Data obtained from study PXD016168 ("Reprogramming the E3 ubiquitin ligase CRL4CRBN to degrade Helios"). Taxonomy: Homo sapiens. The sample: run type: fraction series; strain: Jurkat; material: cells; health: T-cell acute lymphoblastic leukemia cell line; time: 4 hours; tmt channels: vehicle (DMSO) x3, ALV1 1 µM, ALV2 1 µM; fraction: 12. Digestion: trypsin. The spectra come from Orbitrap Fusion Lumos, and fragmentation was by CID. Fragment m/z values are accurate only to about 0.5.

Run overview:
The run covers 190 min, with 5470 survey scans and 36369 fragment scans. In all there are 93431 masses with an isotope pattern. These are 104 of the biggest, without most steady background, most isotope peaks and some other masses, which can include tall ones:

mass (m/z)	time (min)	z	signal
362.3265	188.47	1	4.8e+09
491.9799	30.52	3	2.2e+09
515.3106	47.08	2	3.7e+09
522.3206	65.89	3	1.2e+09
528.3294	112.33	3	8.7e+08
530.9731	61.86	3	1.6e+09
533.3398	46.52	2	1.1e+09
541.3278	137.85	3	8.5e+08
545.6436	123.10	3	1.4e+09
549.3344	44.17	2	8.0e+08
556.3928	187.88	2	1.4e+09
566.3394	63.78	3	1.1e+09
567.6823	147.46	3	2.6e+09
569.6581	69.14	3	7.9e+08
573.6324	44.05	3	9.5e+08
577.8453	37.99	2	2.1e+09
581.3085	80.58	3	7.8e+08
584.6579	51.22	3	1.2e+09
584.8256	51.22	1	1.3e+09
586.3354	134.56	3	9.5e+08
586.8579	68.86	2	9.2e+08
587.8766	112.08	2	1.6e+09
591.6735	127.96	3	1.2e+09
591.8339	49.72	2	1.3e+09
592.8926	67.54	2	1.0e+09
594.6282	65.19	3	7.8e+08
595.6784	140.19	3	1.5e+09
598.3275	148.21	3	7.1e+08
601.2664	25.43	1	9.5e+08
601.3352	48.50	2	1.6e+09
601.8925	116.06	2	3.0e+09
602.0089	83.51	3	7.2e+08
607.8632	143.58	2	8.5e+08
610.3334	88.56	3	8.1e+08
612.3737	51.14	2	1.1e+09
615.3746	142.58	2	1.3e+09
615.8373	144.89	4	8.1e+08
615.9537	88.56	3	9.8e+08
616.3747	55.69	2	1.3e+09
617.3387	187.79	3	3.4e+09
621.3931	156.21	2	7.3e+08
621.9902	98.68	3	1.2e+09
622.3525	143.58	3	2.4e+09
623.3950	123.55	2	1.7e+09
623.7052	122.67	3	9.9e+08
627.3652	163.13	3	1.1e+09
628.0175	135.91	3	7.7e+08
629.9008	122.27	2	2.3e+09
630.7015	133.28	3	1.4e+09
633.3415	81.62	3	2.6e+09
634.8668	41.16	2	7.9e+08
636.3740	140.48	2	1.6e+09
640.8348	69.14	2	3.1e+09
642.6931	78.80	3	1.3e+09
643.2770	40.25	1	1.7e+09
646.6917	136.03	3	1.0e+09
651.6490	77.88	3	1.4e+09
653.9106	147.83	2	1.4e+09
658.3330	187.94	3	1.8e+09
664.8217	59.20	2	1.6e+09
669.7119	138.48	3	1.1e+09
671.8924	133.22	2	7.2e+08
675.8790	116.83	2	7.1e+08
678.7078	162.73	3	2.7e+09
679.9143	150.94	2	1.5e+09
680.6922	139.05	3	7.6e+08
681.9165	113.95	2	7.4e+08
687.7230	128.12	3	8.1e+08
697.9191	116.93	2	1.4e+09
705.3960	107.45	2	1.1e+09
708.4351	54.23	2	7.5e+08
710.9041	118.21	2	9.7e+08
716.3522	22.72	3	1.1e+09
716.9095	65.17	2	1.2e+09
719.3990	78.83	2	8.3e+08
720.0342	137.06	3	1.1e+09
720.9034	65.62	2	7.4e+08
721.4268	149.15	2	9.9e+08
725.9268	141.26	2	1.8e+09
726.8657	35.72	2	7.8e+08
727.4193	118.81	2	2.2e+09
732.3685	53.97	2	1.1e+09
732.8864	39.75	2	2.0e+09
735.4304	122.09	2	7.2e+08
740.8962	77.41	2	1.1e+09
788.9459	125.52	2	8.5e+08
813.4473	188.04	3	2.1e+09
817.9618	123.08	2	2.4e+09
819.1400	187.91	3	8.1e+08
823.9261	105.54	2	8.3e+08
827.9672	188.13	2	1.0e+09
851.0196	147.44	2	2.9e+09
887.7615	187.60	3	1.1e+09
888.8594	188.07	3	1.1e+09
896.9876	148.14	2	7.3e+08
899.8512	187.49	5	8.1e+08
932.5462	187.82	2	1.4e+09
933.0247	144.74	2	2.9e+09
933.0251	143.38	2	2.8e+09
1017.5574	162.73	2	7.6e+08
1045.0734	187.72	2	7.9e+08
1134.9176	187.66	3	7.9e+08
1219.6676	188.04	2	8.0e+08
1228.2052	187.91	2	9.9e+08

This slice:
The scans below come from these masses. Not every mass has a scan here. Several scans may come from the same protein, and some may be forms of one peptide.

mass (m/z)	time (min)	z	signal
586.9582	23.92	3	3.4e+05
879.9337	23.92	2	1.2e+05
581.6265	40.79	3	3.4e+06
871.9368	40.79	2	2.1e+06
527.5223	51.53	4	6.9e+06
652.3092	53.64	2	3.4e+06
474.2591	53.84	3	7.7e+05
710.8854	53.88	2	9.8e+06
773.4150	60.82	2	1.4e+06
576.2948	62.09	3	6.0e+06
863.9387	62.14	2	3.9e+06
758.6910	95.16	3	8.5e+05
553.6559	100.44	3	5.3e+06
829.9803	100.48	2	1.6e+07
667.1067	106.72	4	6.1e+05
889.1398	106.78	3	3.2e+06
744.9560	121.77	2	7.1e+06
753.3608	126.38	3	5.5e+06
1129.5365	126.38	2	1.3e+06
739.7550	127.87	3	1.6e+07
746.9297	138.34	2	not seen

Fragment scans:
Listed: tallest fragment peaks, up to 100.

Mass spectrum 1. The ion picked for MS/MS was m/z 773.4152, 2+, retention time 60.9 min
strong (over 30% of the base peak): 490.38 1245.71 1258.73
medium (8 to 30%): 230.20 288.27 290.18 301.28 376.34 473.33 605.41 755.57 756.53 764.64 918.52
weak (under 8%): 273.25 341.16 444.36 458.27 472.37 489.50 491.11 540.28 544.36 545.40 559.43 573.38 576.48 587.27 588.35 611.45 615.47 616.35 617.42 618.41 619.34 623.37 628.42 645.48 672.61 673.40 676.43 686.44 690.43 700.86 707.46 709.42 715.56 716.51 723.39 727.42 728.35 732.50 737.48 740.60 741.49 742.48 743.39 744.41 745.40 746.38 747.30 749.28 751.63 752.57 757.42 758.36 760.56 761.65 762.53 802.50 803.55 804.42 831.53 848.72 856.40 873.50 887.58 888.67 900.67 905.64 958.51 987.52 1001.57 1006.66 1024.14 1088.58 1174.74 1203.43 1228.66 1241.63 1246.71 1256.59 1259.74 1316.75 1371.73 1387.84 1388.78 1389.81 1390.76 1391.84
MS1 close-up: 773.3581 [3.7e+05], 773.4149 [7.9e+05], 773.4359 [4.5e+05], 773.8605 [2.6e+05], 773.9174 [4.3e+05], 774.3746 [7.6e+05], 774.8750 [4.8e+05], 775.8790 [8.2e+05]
Peak labels: 288.27 = y2; 628.42 = y5; 715.56 = y6; 802.50 = y7; 873.50 = y8; 1001.57 = y9; 1245.71 = y11; 623.37 = y11^2; 301.28 = b1; 673.40 = b4; 744.41 = b5; 831.53 = b6; 918.52 = b7; 1258.73 = b10; 1371.73 = b11; 856.40 = y8-NH3; 900.67 = b7-H2O; 273.25 = a1; 764.64 = prec-H2O^2; 745.40 = b5+i; 1246.71 = y11+i; 1259.74 = b10+i
Best match: (tmt)-APFQASSPQDLR
Est. probability: 99%

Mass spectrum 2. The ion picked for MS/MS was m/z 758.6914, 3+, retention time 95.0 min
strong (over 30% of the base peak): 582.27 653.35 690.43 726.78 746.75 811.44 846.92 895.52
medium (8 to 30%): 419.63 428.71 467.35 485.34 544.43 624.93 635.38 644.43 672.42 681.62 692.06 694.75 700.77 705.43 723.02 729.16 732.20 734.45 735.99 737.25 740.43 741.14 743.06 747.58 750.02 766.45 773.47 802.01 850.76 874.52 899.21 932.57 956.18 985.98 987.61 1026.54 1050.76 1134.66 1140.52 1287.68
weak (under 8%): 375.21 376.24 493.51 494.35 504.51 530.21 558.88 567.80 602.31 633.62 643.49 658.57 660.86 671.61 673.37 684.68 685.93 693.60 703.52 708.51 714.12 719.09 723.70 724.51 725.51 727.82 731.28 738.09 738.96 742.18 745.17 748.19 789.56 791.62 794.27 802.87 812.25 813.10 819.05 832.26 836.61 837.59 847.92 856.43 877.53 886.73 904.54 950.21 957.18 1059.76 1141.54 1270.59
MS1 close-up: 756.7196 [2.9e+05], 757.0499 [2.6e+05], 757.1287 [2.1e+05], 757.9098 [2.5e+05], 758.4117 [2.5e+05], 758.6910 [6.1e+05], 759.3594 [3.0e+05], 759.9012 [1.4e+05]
Peak labels: 467.35 = y3; 582.27 = y4; 653.35 = y5; 766.45 = y6; 895.52 = y7; 1026.54 = y8; 1140.52 = y9; 1287.68 = y10; 700.77 = y11^2; 802.01 = y13^2; 544.43 = b3; 672.42 = b4; 773.47 = b5; 874.52 = b6; 987.61 = b7; 1134.66 = b8; 624.93 = b9^2; 690.43 = b10^2; 811.44 = b12^2; 846.92 = b13^2; 904.54 = b14^2; 985.98 = b15^2; 1050.76 = b16^2; 692.06 = y11-H2O^2; 681.62 = b10-H2O^2; 635.38 = y5-H2O or y10-H2O^2; 644.43 = y10^2 or a4; 673.37 = b4+i; 1141.54 = y9+i
Best match: (tmt)-DAQQTTLM(ox)NMEIADYER
Est. probability: 99%

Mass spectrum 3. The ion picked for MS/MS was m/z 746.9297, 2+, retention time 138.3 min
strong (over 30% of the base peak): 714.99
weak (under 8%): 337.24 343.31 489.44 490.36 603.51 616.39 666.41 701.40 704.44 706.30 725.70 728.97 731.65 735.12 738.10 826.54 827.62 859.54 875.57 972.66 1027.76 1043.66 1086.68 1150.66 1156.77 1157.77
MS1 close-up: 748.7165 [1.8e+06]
Peak labels: 1150.66 = y10; 859.54 = b5; 972.66 = b6; 1043.66 = b7; 738.10 = prec-H2O^2
Best match: (tmt)-LFLQQIAGAM(ox)R
Est. probability: 90%

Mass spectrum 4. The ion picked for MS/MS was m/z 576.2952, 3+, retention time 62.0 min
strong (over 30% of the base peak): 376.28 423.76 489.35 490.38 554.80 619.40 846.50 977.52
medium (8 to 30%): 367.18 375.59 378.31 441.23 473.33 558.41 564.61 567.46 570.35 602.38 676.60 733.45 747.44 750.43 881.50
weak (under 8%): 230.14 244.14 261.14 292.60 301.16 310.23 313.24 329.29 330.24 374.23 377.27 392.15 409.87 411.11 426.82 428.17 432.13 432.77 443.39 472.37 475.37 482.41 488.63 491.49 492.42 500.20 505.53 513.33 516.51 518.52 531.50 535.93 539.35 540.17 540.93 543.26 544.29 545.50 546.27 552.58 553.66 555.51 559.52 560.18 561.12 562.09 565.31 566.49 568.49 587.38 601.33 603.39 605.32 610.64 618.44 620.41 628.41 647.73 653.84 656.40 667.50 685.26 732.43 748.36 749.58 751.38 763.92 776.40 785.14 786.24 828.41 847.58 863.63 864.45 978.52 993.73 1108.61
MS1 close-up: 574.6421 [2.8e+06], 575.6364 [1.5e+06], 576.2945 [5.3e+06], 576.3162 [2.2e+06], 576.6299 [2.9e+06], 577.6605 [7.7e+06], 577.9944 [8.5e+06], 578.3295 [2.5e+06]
Peak labels: 376.28 = y1; 490.38 = y2; 619.40 = y3; 310.23 = y3^2; 750.43 = y4; 881.50 = y5; 441.23 = y5^2; 443.39 = b2; 747.44 = b5; 374.23 = b5^2; 846.50 = b6; 423.76 = b6^2; 977.52 = b7; 489.35 = b7^2; 1108.61 = b8; 554.80 = b8^2; 676.60 = b10^2; 472.37 = y2-H2O; 473.33 = y2-NH3; 602.38 = y3-NH3; 732.43 = y4-H2O; 733.45 = y4-NH3; 513.33 = b3-NH3; 377.27 = y1+i; 491.49 = y2+i; 603.39 = y3-NH3+i; 620.41 = y3+i; 748.36 = b5+i; 751.38 = y4+i; 847.58 = b6+i; 978.52 = b7+i
Best match: (tmt)-VNSGC(cam)VMMENK(tmt)
Est. probability: 99%

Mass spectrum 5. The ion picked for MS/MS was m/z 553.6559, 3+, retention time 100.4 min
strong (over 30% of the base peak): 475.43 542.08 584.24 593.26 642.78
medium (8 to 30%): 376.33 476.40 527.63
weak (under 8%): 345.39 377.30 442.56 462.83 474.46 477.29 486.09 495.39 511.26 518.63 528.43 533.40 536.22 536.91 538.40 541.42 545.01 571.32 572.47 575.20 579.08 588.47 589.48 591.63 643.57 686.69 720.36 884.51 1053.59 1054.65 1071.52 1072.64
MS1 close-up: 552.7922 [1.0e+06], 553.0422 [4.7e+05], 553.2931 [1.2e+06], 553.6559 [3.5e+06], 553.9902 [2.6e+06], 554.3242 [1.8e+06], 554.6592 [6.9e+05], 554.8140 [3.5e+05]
Peak labels: 376.33 = y1; 475.43 = y2; 588.47 = y3; 442.56 = b5^2; 486.09 = b6^2; 536.22 = b7^2; 593.26 = b8^2; 642.78 = b9^2; 1054.65 = b7-NH3; 527.63 = b7-H2O^2; 584.24 = b8-H2O^2
Best match: (tmt)-FSQQYSTIVK(tmt)
Est. probability: 99%

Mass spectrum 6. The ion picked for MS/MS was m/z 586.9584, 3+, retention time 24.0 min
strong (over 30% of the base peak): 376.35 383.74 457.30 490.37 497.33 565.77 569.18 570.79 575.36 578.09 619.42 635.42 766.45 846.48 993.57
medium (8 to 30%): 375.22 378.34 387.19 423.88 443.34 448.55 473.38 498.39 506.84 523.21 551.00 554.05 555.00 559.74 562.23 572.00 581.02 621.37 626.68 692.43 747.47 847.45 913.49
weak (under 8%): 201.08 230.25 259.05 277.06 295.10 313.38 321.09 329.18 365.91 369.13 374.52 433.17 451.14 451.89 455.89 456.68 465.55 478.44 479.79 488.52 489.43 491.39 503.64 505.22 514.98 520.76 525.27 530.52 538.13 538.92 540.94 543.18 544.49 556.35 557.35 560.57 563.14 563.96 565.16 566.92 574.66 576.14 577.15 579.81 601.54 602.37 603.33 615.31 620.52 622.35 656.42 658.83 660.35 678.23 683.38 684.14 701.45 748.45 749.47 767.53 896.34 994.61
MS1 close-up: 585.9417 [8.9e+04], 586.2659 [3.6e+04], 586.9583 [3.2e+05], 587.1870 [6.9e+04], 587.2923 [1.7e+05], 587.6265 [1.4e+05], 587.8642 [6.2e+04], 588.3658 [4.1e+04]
Relative to scan 4, the neutral mass is about 31.99 Da heavier. Shared peaks include that scan's b2, b5, b6, b6^2, y1, y2 and y3. Shifted by that mass, divided by the ion's charge: that scan's b8^2 to 570.79, b10^2 to 692.43, y5 to 913.49, y5^2 to 457.30.
Peak labels: 376.35 = y1; 490.37 = y2; 619.42 = y3; 766.45 = y4; 383.74 = y4^2; 913.49 = y5; 457.30 = y5^2; 506.84 = y6^2; 615.31 = y8^2; 658.83 = y9^2; 443.34 = b2; 747.47 = b5; 846.48 = b6; 423.88 = b6^2; 993.57 = b7; 497.33 = b7^2; 570.79 = b8^2; 635.42 = b9^2; 692.43 = b10^2; 473.38 = y2-NH3; 581.02 = prec-H2O^3; 491.39 = y2+i; 620.52 = y3+i; 767.53 = y4+i; 847.45 = b6+i; 994.61 = b7+i
Best match: (tmt)-VNSGC(cam)VM(ox)M(ox)ENK(tmt)
Est. probability: 99%

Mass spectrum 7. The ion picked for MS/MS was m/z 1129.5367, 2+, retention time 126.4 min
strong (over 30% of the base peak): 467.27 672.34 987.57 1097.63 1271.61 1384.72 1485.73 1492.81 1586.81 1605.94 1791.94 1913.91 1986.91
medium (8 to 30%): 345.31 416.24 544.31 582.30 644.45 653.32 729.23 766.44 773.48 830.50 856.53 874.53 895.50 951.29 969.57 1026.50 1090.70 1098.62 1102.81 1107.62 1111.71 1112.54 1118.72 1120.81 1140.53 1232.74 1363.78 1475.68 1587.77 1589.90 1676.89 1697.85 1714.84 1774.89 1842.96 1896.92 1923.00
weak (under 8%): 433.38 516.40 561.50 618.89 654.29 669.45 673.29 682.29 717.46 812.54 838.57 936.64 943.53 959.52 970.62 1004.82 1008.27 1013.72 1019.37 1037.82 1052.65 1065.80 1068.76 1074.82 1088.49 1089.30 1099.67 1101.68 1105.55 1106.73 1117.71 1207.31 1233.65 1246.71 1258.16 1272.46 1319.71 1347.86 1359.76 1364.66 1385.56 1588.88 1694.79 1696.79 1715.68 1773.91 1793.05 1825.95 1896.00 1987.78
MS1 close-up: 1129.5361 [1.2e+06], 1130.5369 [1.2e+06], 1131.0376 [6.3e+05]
Relative to scan 2, the neutral mass is about 15.99 Da lighter. The peaks in common include that scan's b7, y3, y4, y5, y6, y7, y8 and y9. Shifted by that mass: that scan's b8 to 1118.72, y10 to 1271.61.
Peak labels: 467.27 = y3; 582.30 = y4; 653.32 = y5; 766.44 = y6; 895.50 = y7; 1026.50 = y8; 1140.53 = y9; 1271.61 = y10; 1384.72 = y11; 1485.73 = y12; 1586.81 = y13; 1714.84 = y14; 1842.96 = y15; 1913.91 = y16; 345.31 = b1; 416.24 = b2; 544.31 = b3; 672.34 = b4; 773.48 = b5; 874.53 = b6; 987.57 = b7; 1118.72 = b8; 1232.74 = b9; 1363.78 = b10; 1492.81 = b11; 1605.94 = b12; 1676.89 = b13; 1791.94 = b14; 1696.79 = y14-H2O; 1697.85 = y14-NH3; 1825.95 = y15-NH3; 1896.00 = y16-H2O; 1896.92 = y16-NH3; 856.53 = b6-H2O; 969.57 = b7-H2O; 1101.68 = b8-NH3; 1475.68 = b11-NH3; 1773.91 = b14-H2O; 1774.89 = b14-NH3; 516.40 = a3; 644.45 = a4; 959.52 = a7; 1120.81 = prec-H2O^2; 654.29 = y5+i; 673.29 = b4+i; 1233.65 = b9+i; 1272.46 = y10+i; 1364.66 = b10+i; 1385.56 = y11+i; 1587.77 = y13+i; 1715.68 = y14+i; 1793.05 = b14+i
Best match: (tmt)-DAQQTTLMNMEIADYER
Est. probability: 99%

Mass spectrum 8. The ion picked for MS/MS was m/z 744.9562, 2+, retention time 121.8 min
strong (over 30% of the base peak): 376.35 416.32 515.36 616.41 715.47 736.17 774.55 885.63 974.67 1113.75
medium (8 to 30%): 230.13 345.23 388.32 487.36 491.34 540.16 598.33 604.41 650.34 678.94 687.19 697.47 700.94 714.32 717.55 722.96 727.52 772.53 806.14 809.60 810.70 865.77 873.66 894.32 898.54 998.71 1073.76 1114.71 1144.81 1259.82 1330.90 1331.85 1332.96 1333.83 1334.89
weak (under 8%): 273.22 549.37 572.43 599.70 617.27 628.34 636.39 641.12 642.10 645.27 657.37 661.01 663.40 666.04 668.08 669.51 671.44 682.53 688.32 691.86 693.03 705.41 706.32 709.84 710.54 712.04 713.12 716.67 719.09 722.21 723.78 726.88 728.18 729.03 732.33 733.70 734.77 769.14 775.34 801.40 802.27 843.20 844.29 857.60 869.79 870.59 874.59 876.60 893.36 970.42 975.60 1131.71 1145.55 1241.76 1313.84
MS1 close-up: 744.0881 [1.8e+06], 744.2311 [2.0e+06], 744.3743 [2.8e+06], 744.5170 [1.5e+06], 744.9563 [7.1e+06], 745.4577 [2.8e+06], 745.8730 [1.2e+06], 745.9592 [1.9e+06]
Peak labels: 376.35 = y1; 491.34 = y2; 604.41 = y3; 717.55 = y4; 774.55 = y5; 873.66 = y6; 974.67 = y7; 1073.76 = y8; 1144.81 = y9; 345.23 = b1; 416.32 = b2; 515.36 = b3; 616.41 = b4; 715.47 = b5; 772.53 = b6; 885.63 = b7; 998.71 = b8; 1113.75 = b9; 598.33 = b4-H2O; 697.47 = b5-H2O; 388.32 = a2; 487.36 = a3; 857.60 = a7; 736.17 = prec-H2O^2; 617.27 = b4+i; 874.59 = y6+i; 975.60 = y7+i; 1114.71 = b9+i
Best match: (tmt)-DAVTVGLLDK(tmt)
Est. probability: 99%

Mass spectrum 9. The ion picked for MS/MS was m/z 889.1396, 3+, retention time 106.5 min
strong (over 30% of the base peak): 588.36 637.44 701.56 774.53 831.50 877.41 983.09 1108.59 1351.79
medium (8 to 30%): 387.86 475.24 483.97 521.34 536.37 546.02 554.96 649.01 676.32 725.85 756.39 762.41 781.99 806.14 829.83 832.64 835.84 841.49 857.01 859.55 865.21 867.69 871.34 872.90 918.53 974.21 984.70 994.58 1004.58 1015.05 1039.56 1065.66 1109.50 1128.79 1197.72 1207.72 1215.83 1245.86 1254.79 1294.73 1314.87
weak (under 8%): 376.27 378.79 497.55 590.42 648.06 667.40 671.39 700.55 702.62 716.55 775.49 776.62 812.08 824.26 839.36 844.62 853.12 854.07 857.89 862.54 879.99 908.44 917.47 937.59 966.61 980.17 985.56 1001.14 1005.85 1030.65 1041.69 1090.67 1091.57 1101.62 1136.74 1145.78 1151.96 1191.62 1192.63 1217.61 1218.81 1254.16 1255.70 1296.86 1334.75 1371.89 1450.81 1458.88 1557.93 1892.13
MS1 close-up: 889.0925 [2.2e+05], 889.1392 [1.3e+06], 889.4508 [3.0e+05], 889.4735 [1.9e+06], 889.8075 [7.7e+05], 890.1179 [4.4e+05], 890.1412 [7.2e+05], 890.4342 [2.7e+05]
Peak labels: 376.27 = y1; 536.37 = y2; 637.44 = y3; 774.53 = y4; 387.86 = y4^2; 937.59 = y5; 994.58 = y6; 1108.59 = y7; 554.96 = y7^2; 1207.72 = y8; 1294.73 = y9; 648.06 = y9^2; 1351.79 = y10; 1450.81 = y11; 841.49 = y14^2; 983.09 = y17^2; 1039.56 = y18^2; 475.24 = b3; 588.36 = b4; 701.56 = b5; 984.70 = b8; 1041.69 = b9; 1128.79 = b10; 1215.83 = b11; 1314.87 = b12; 1371.89 = b13; 1458.88 = b14; 1557.93 = b15; 865.21 = b17^2; 1892.13 = b18; 1015.05 = b19^2; 1065.66 = b20^2; 1145.78 = b21^2; 756.39 = y4-H2O; 1090.67 = y7-H2O; 1091.57 = y7-NH3; 1334.75 = y10-NH3; 974.21 = y17-H2O^2; 1030.65 = y18-H2O^2; 867.69 = b7-H2O; 966.61 = b8-H2O; 1197.72 = b11-H2O; 1296.86 = b12-H2O; 649.01 = b12-H2O^2; 1136.74 = b21-H2O^2; 702.62 = b5+i; 775.49 = y4+i; 985.56 = b8+i; 1109.50 = y7+i
Best match: (tmt)-TGSILPSVGSSVGSVNGYHTC(cam)K(tmt)
Est. probability: 99%

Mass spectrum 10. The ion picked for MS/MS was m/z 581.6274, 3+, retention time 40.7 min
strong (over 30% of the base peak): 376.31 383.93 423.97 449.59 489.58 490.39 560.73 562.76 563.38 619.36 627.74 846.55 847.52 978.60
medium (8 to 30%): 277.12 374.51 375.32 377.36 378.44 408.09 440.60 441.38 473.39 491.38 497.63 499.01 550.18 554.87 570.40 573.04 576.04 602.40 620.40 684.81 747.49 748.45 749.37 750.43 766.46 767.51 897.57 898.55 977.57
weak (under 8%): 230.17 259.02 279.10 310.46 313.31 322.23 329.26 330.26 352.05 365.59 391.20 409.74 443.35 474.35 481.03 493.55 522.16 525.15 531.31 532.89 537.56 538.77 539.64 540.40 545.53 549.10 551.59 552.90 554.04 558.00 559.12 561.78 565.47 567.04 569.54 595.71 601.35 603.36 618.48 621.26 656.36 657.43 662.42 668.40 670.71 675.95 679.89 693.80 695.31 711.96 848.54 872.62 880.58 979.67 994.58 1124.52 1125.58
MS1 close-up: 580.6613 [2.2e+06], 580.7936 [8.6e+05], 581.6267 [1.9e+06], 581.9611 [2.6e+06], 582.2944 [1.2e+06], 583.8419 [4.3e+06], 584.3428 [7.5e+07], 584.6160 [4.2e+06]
Relative to scan 6, this peptide measures about 15.99 Da lighter. Shared peaks include that scan's b5, b6, b6^2, y1, y2, y3, y4 and y4^2. Shifted by that mass, divided by the ion's charge: that scan's b7 to 977.57, b7^2 to 489.58, b8^2 to 562.76, b9^2 to 627.74, y5 to 897.57.
Peak labels: 376.31 = y1; 490.39 = y2; 619.36 = y3; 766.46 = y4; 383.93 = y4^2; 897.57 = y5; 449.59 = y5^2; 499.01 = y6^2; 329.26 = b1; 443.35 = b2; 747.49 = b5; 374.51 = b5^2; 846.55 = b6; 423.97 = b6^2; 977.57 = b7; 489.58 = b7^2; 1124.52 = b8; 562.76 = b8^2; 627.74 = b9^2; 473.39 = y2-NH3; 602.40 = y3-NH3; 576.04 = prec-H2O^3; 377.36 = y1+i; 474.35 = y2-NH3+i; 491.38 = y2+i; 620.40 = y3+i
Best match: (tmt)-VNSGC(cam)VMM(ox)ENK(tmt)
Est. probability: 99%

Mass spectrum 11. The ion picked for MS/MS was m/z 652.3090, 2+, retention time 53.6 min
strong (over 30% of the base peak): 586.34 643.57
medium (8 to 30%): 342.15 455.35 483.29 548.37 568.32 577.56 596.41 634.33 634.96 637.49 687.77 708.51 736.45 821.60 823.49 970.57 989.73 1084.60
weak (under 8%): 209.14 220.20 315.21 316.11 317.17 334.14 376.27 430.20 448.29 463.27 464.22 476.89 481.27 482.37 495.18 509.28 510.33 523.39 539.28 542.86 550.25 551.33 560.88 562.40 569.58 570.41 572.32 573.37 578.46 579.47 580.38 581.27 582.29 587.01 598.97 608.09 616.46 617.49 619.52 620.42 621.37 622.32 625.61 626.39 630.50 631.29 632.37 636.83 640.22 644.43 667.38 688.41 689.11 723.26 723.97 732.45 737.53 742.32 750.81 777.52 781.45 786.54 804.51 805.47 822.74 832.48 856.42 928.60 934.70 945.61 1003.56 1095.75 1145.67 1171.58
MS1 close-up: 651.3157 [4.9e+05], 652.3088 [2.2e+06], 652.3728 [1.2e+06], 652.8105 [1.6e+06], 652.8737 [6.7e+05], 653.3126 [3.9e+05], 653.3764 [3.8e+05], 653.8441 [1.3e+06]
Peak labels: 220.20 = y2; 334.14 = y3; 481.27 = y4; 568.32 = y5; 742.32 = y7; 856.42 = y8; 448.29 = b2; 562.40 = b3; 736.45 = b5; 823.49 = b6; 970.57 = b7; 1084.60 = b8; 1171.58 = b9; 317.17 = y3-NH3; 464.22 = y4-NH3; 551.33 = y5-NH3; 643.57 = prec-H2O^2; 482.37 = y4+i; 737.53 = b5+i
Best match: (tmt)-AFNSSSFNSN
Est. probability: 99%

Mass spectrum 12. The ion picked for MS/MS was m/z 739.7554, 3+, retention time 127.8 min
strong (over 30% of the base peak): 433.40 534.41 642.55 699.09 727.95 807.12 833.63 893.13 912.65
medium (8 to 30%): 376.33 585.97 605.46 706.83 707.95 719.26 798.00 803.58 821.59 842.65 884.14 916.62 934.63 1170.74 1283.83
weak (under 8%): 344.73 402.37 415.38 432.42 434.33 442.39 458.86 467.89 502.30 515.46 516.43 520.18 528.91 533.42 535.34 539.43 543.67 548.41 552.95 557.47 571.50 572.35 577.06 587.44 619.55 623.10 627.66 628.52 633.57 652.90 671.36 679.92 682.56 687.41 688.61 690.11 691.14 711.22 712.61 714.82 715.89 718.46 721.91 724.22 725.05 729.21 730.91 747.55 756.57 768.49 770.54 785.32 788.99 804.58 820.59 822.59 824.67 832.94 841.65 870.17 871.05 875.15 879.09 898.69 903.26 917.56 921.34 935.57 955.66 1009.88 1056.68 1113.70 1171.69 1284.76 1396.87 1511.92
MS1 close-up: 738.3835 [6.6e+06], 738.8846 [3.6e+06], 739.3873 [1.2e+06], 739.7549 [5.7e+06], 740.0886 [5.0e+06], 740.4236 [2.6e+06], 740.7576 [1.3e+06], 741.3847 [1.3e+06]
Peak labels: 376.33 = y1; 433.40 = y2; 534.41 = y3; 605.46 = y4; 821.59 = y6; 934.63 = y7; 467.89 = y7^2; 552.95 = y9^2; 571.50 = b3; 770.54 = b5; 841.65 = b6; 955.66 = b7; 1056.68 = b8; 1113.70 = b9; 557.47 = b9^2; 1170.74 = b10; 585.97 = b10^2; 1283.83 = b11; 1396.87 = b12; 699.09 = b12^2; 1511.92 = b13; 756.57 = b13^2; 807.12 = b14^2; 842.65 = b15^2; 893.13 = b16^2; 415.38 = y2-H2O; 587.44 = y4-H2O; 688.61 = y5-H2O; 803.58 = y6-H2O; 916.62 = y7-H2O; 548.41 = b9-H2O^2; 633.57 = b11-H2O^2; 690.11 = b12-H2O^2; 798.00 = b14-H2O^2; 833.63 = b15-H2O^2; 884.14 = b16-H2O^2; 912.65 = b17-H2O^2; 642.55 = b11^2 or b4; 434.33 = y2+i; 535.34 = y3+i; 822.59 = y6+i; 917.56 = y7-H2O+i; 935.57 = y7+i; 1171.69 = b10+i; 1284.76 = b11+i
Best match: (tmt)-VLEAQANTGGIIDTATGK(tmt)
Est. probability: 99%

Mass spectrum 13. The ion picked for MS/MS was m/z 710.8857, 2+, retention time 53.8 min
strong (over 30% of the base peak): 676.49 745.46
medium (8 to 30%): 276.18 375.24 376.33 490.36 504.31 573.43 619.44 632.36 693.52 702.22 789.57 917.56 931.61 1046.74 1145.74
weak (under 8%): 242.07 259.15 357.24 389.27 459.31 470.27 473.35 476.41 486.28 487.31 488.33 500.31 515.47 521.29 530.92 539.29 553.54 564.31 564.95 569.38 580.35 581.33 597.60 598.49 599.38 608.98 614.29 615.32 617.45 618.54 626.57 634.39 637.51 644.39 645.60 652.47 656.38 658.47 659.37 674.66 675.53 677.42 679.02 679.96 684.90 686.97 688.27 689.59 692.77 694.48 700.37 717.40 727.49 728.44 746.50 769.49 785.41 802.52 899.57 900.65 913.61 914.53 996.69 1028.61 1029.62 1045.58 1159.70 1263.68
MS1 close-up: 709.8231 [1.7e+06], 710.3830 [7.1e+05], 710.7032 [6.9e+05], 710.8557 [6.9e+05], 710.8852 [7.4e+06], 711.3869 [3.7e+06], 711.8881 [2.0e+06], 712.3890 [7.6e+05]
Peak labels: 376.33 = y1; 490.36 = y2; 619.44 = y3; 676.49 = y4; 789.57 = y5; 917.56 = y6; 459.31 = y6^2; 1046.74 = y7; 1145.74 = y8; 573.43 = y8^2; 276.18 = b2; 375.24 = b3; 504.31 = b4; 632.36 = b5; 745.46 = b6; 802.52 = b7; 931.61 = b8; 1045.58 = b9; 658.47 = y4-H2O; 900.65 = y6-NH3; 259.15 = b2-NH3; 357.24 = b3-H2O; 487.31 = b4-NH3; 614.29 = b5-H2O; 615.32 = b5-NH3; 727.49 = b6-H2O; 728.44 = b6-NH3; 702.22 = prec-H2O^2; 488.33 = b4-NH3+i; 677.42 = y4+i; 746.50 = b6+i
Best match: FQVEQIGENK(tmt)
Est. probability: 99%

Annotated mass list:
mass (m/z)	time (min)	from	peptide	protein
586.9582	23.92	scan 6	(tmt)-VNSGC(cam)VM(ox)M(ox)ENK(tmt)	MACF1
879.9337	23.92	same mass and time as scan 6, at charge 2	(tmt)-VNSGC(cam)VM(ox)M(ox)ENK(tmt)	MACF1
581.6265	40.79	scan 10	(tmt)-VNSGC(cam)VMM(ox)ENK(tmt)	MACF1
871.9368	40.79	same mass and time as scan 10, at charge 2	(tmt)-VNSGC(cam)VMM(ox)ENK(tmt)	MACF1
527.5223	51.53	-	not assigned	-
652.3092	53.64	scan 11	(tmt)-AFNSSSFNSN	RANGAP1
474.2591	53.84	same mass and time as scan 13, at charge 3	FQVEQIGENK(tmt)	MACF1
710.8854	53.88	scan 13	FQVEQIGENK(tmt)	MACF1
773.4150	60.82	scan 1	(tmt)-APFQASSPQDLR	ULK1
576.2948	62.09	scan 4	(tmt)-VNSGC(cam)VMMENK(tmt)	MACF1
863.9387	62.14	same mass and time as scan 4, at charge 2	(tmt)-VNSGC(cam)VMMENK(tmt)	MACF1
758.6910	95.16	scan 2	(tmt)-DAQQTTLM(ox)NMEIADYER	GCC2
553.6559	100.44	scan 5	(tmt)-FSQQYSTIVK(tmt)	MACF1
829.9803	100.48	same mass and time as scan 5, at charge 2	(tmt)-FSQQYSTIVK(tmt)	MACF1
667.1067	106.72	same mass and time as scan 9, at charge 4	(tmt)-TGSILPSVGSSVGSVNGYHTC(cam)K(tmt)	MACF1
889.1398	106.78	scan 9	(tmt)-TGSILPSVGSSVGSVNGYHTC(cam)K(tmt)	MACF1
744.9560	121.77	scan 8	(tmt)-DAVTVGLLDK(tmt)	MACF1
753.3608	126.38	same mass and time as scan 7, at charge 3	(tmt)-DAQQTTLMNMEIADYER	GCC2
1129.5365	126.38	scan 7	(tmt)-DAQQTTLMNMEIADYER	GCC2
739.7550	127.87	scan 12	(tmt)-VLEAQANTGGIIDTATGK(tmt)	MACF1
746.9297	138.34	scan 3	(tmt)-LFLQQIAGAM(ox)R	ULK1

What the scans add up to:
- Scans 1 and 3: 2 peptides of Serine/threonine-protein kinase ULK1 (ULK1, O75385). These scans cover residues 117-127 and 219-230 of its 1050 residues.
- Scans 4, 5, 6, 8, 9, 10, 12 and 13: 6 peptides of Microtubule-actin cross-linking factor 1, isoforms 1/2/3/4/5 (MACF1, Q9UPN3). These scans cover residues 1339-1348, 2391-2400, 2688-2705, 4409-4430, 5112-5122 and 7139-7148 of its 7388 residues.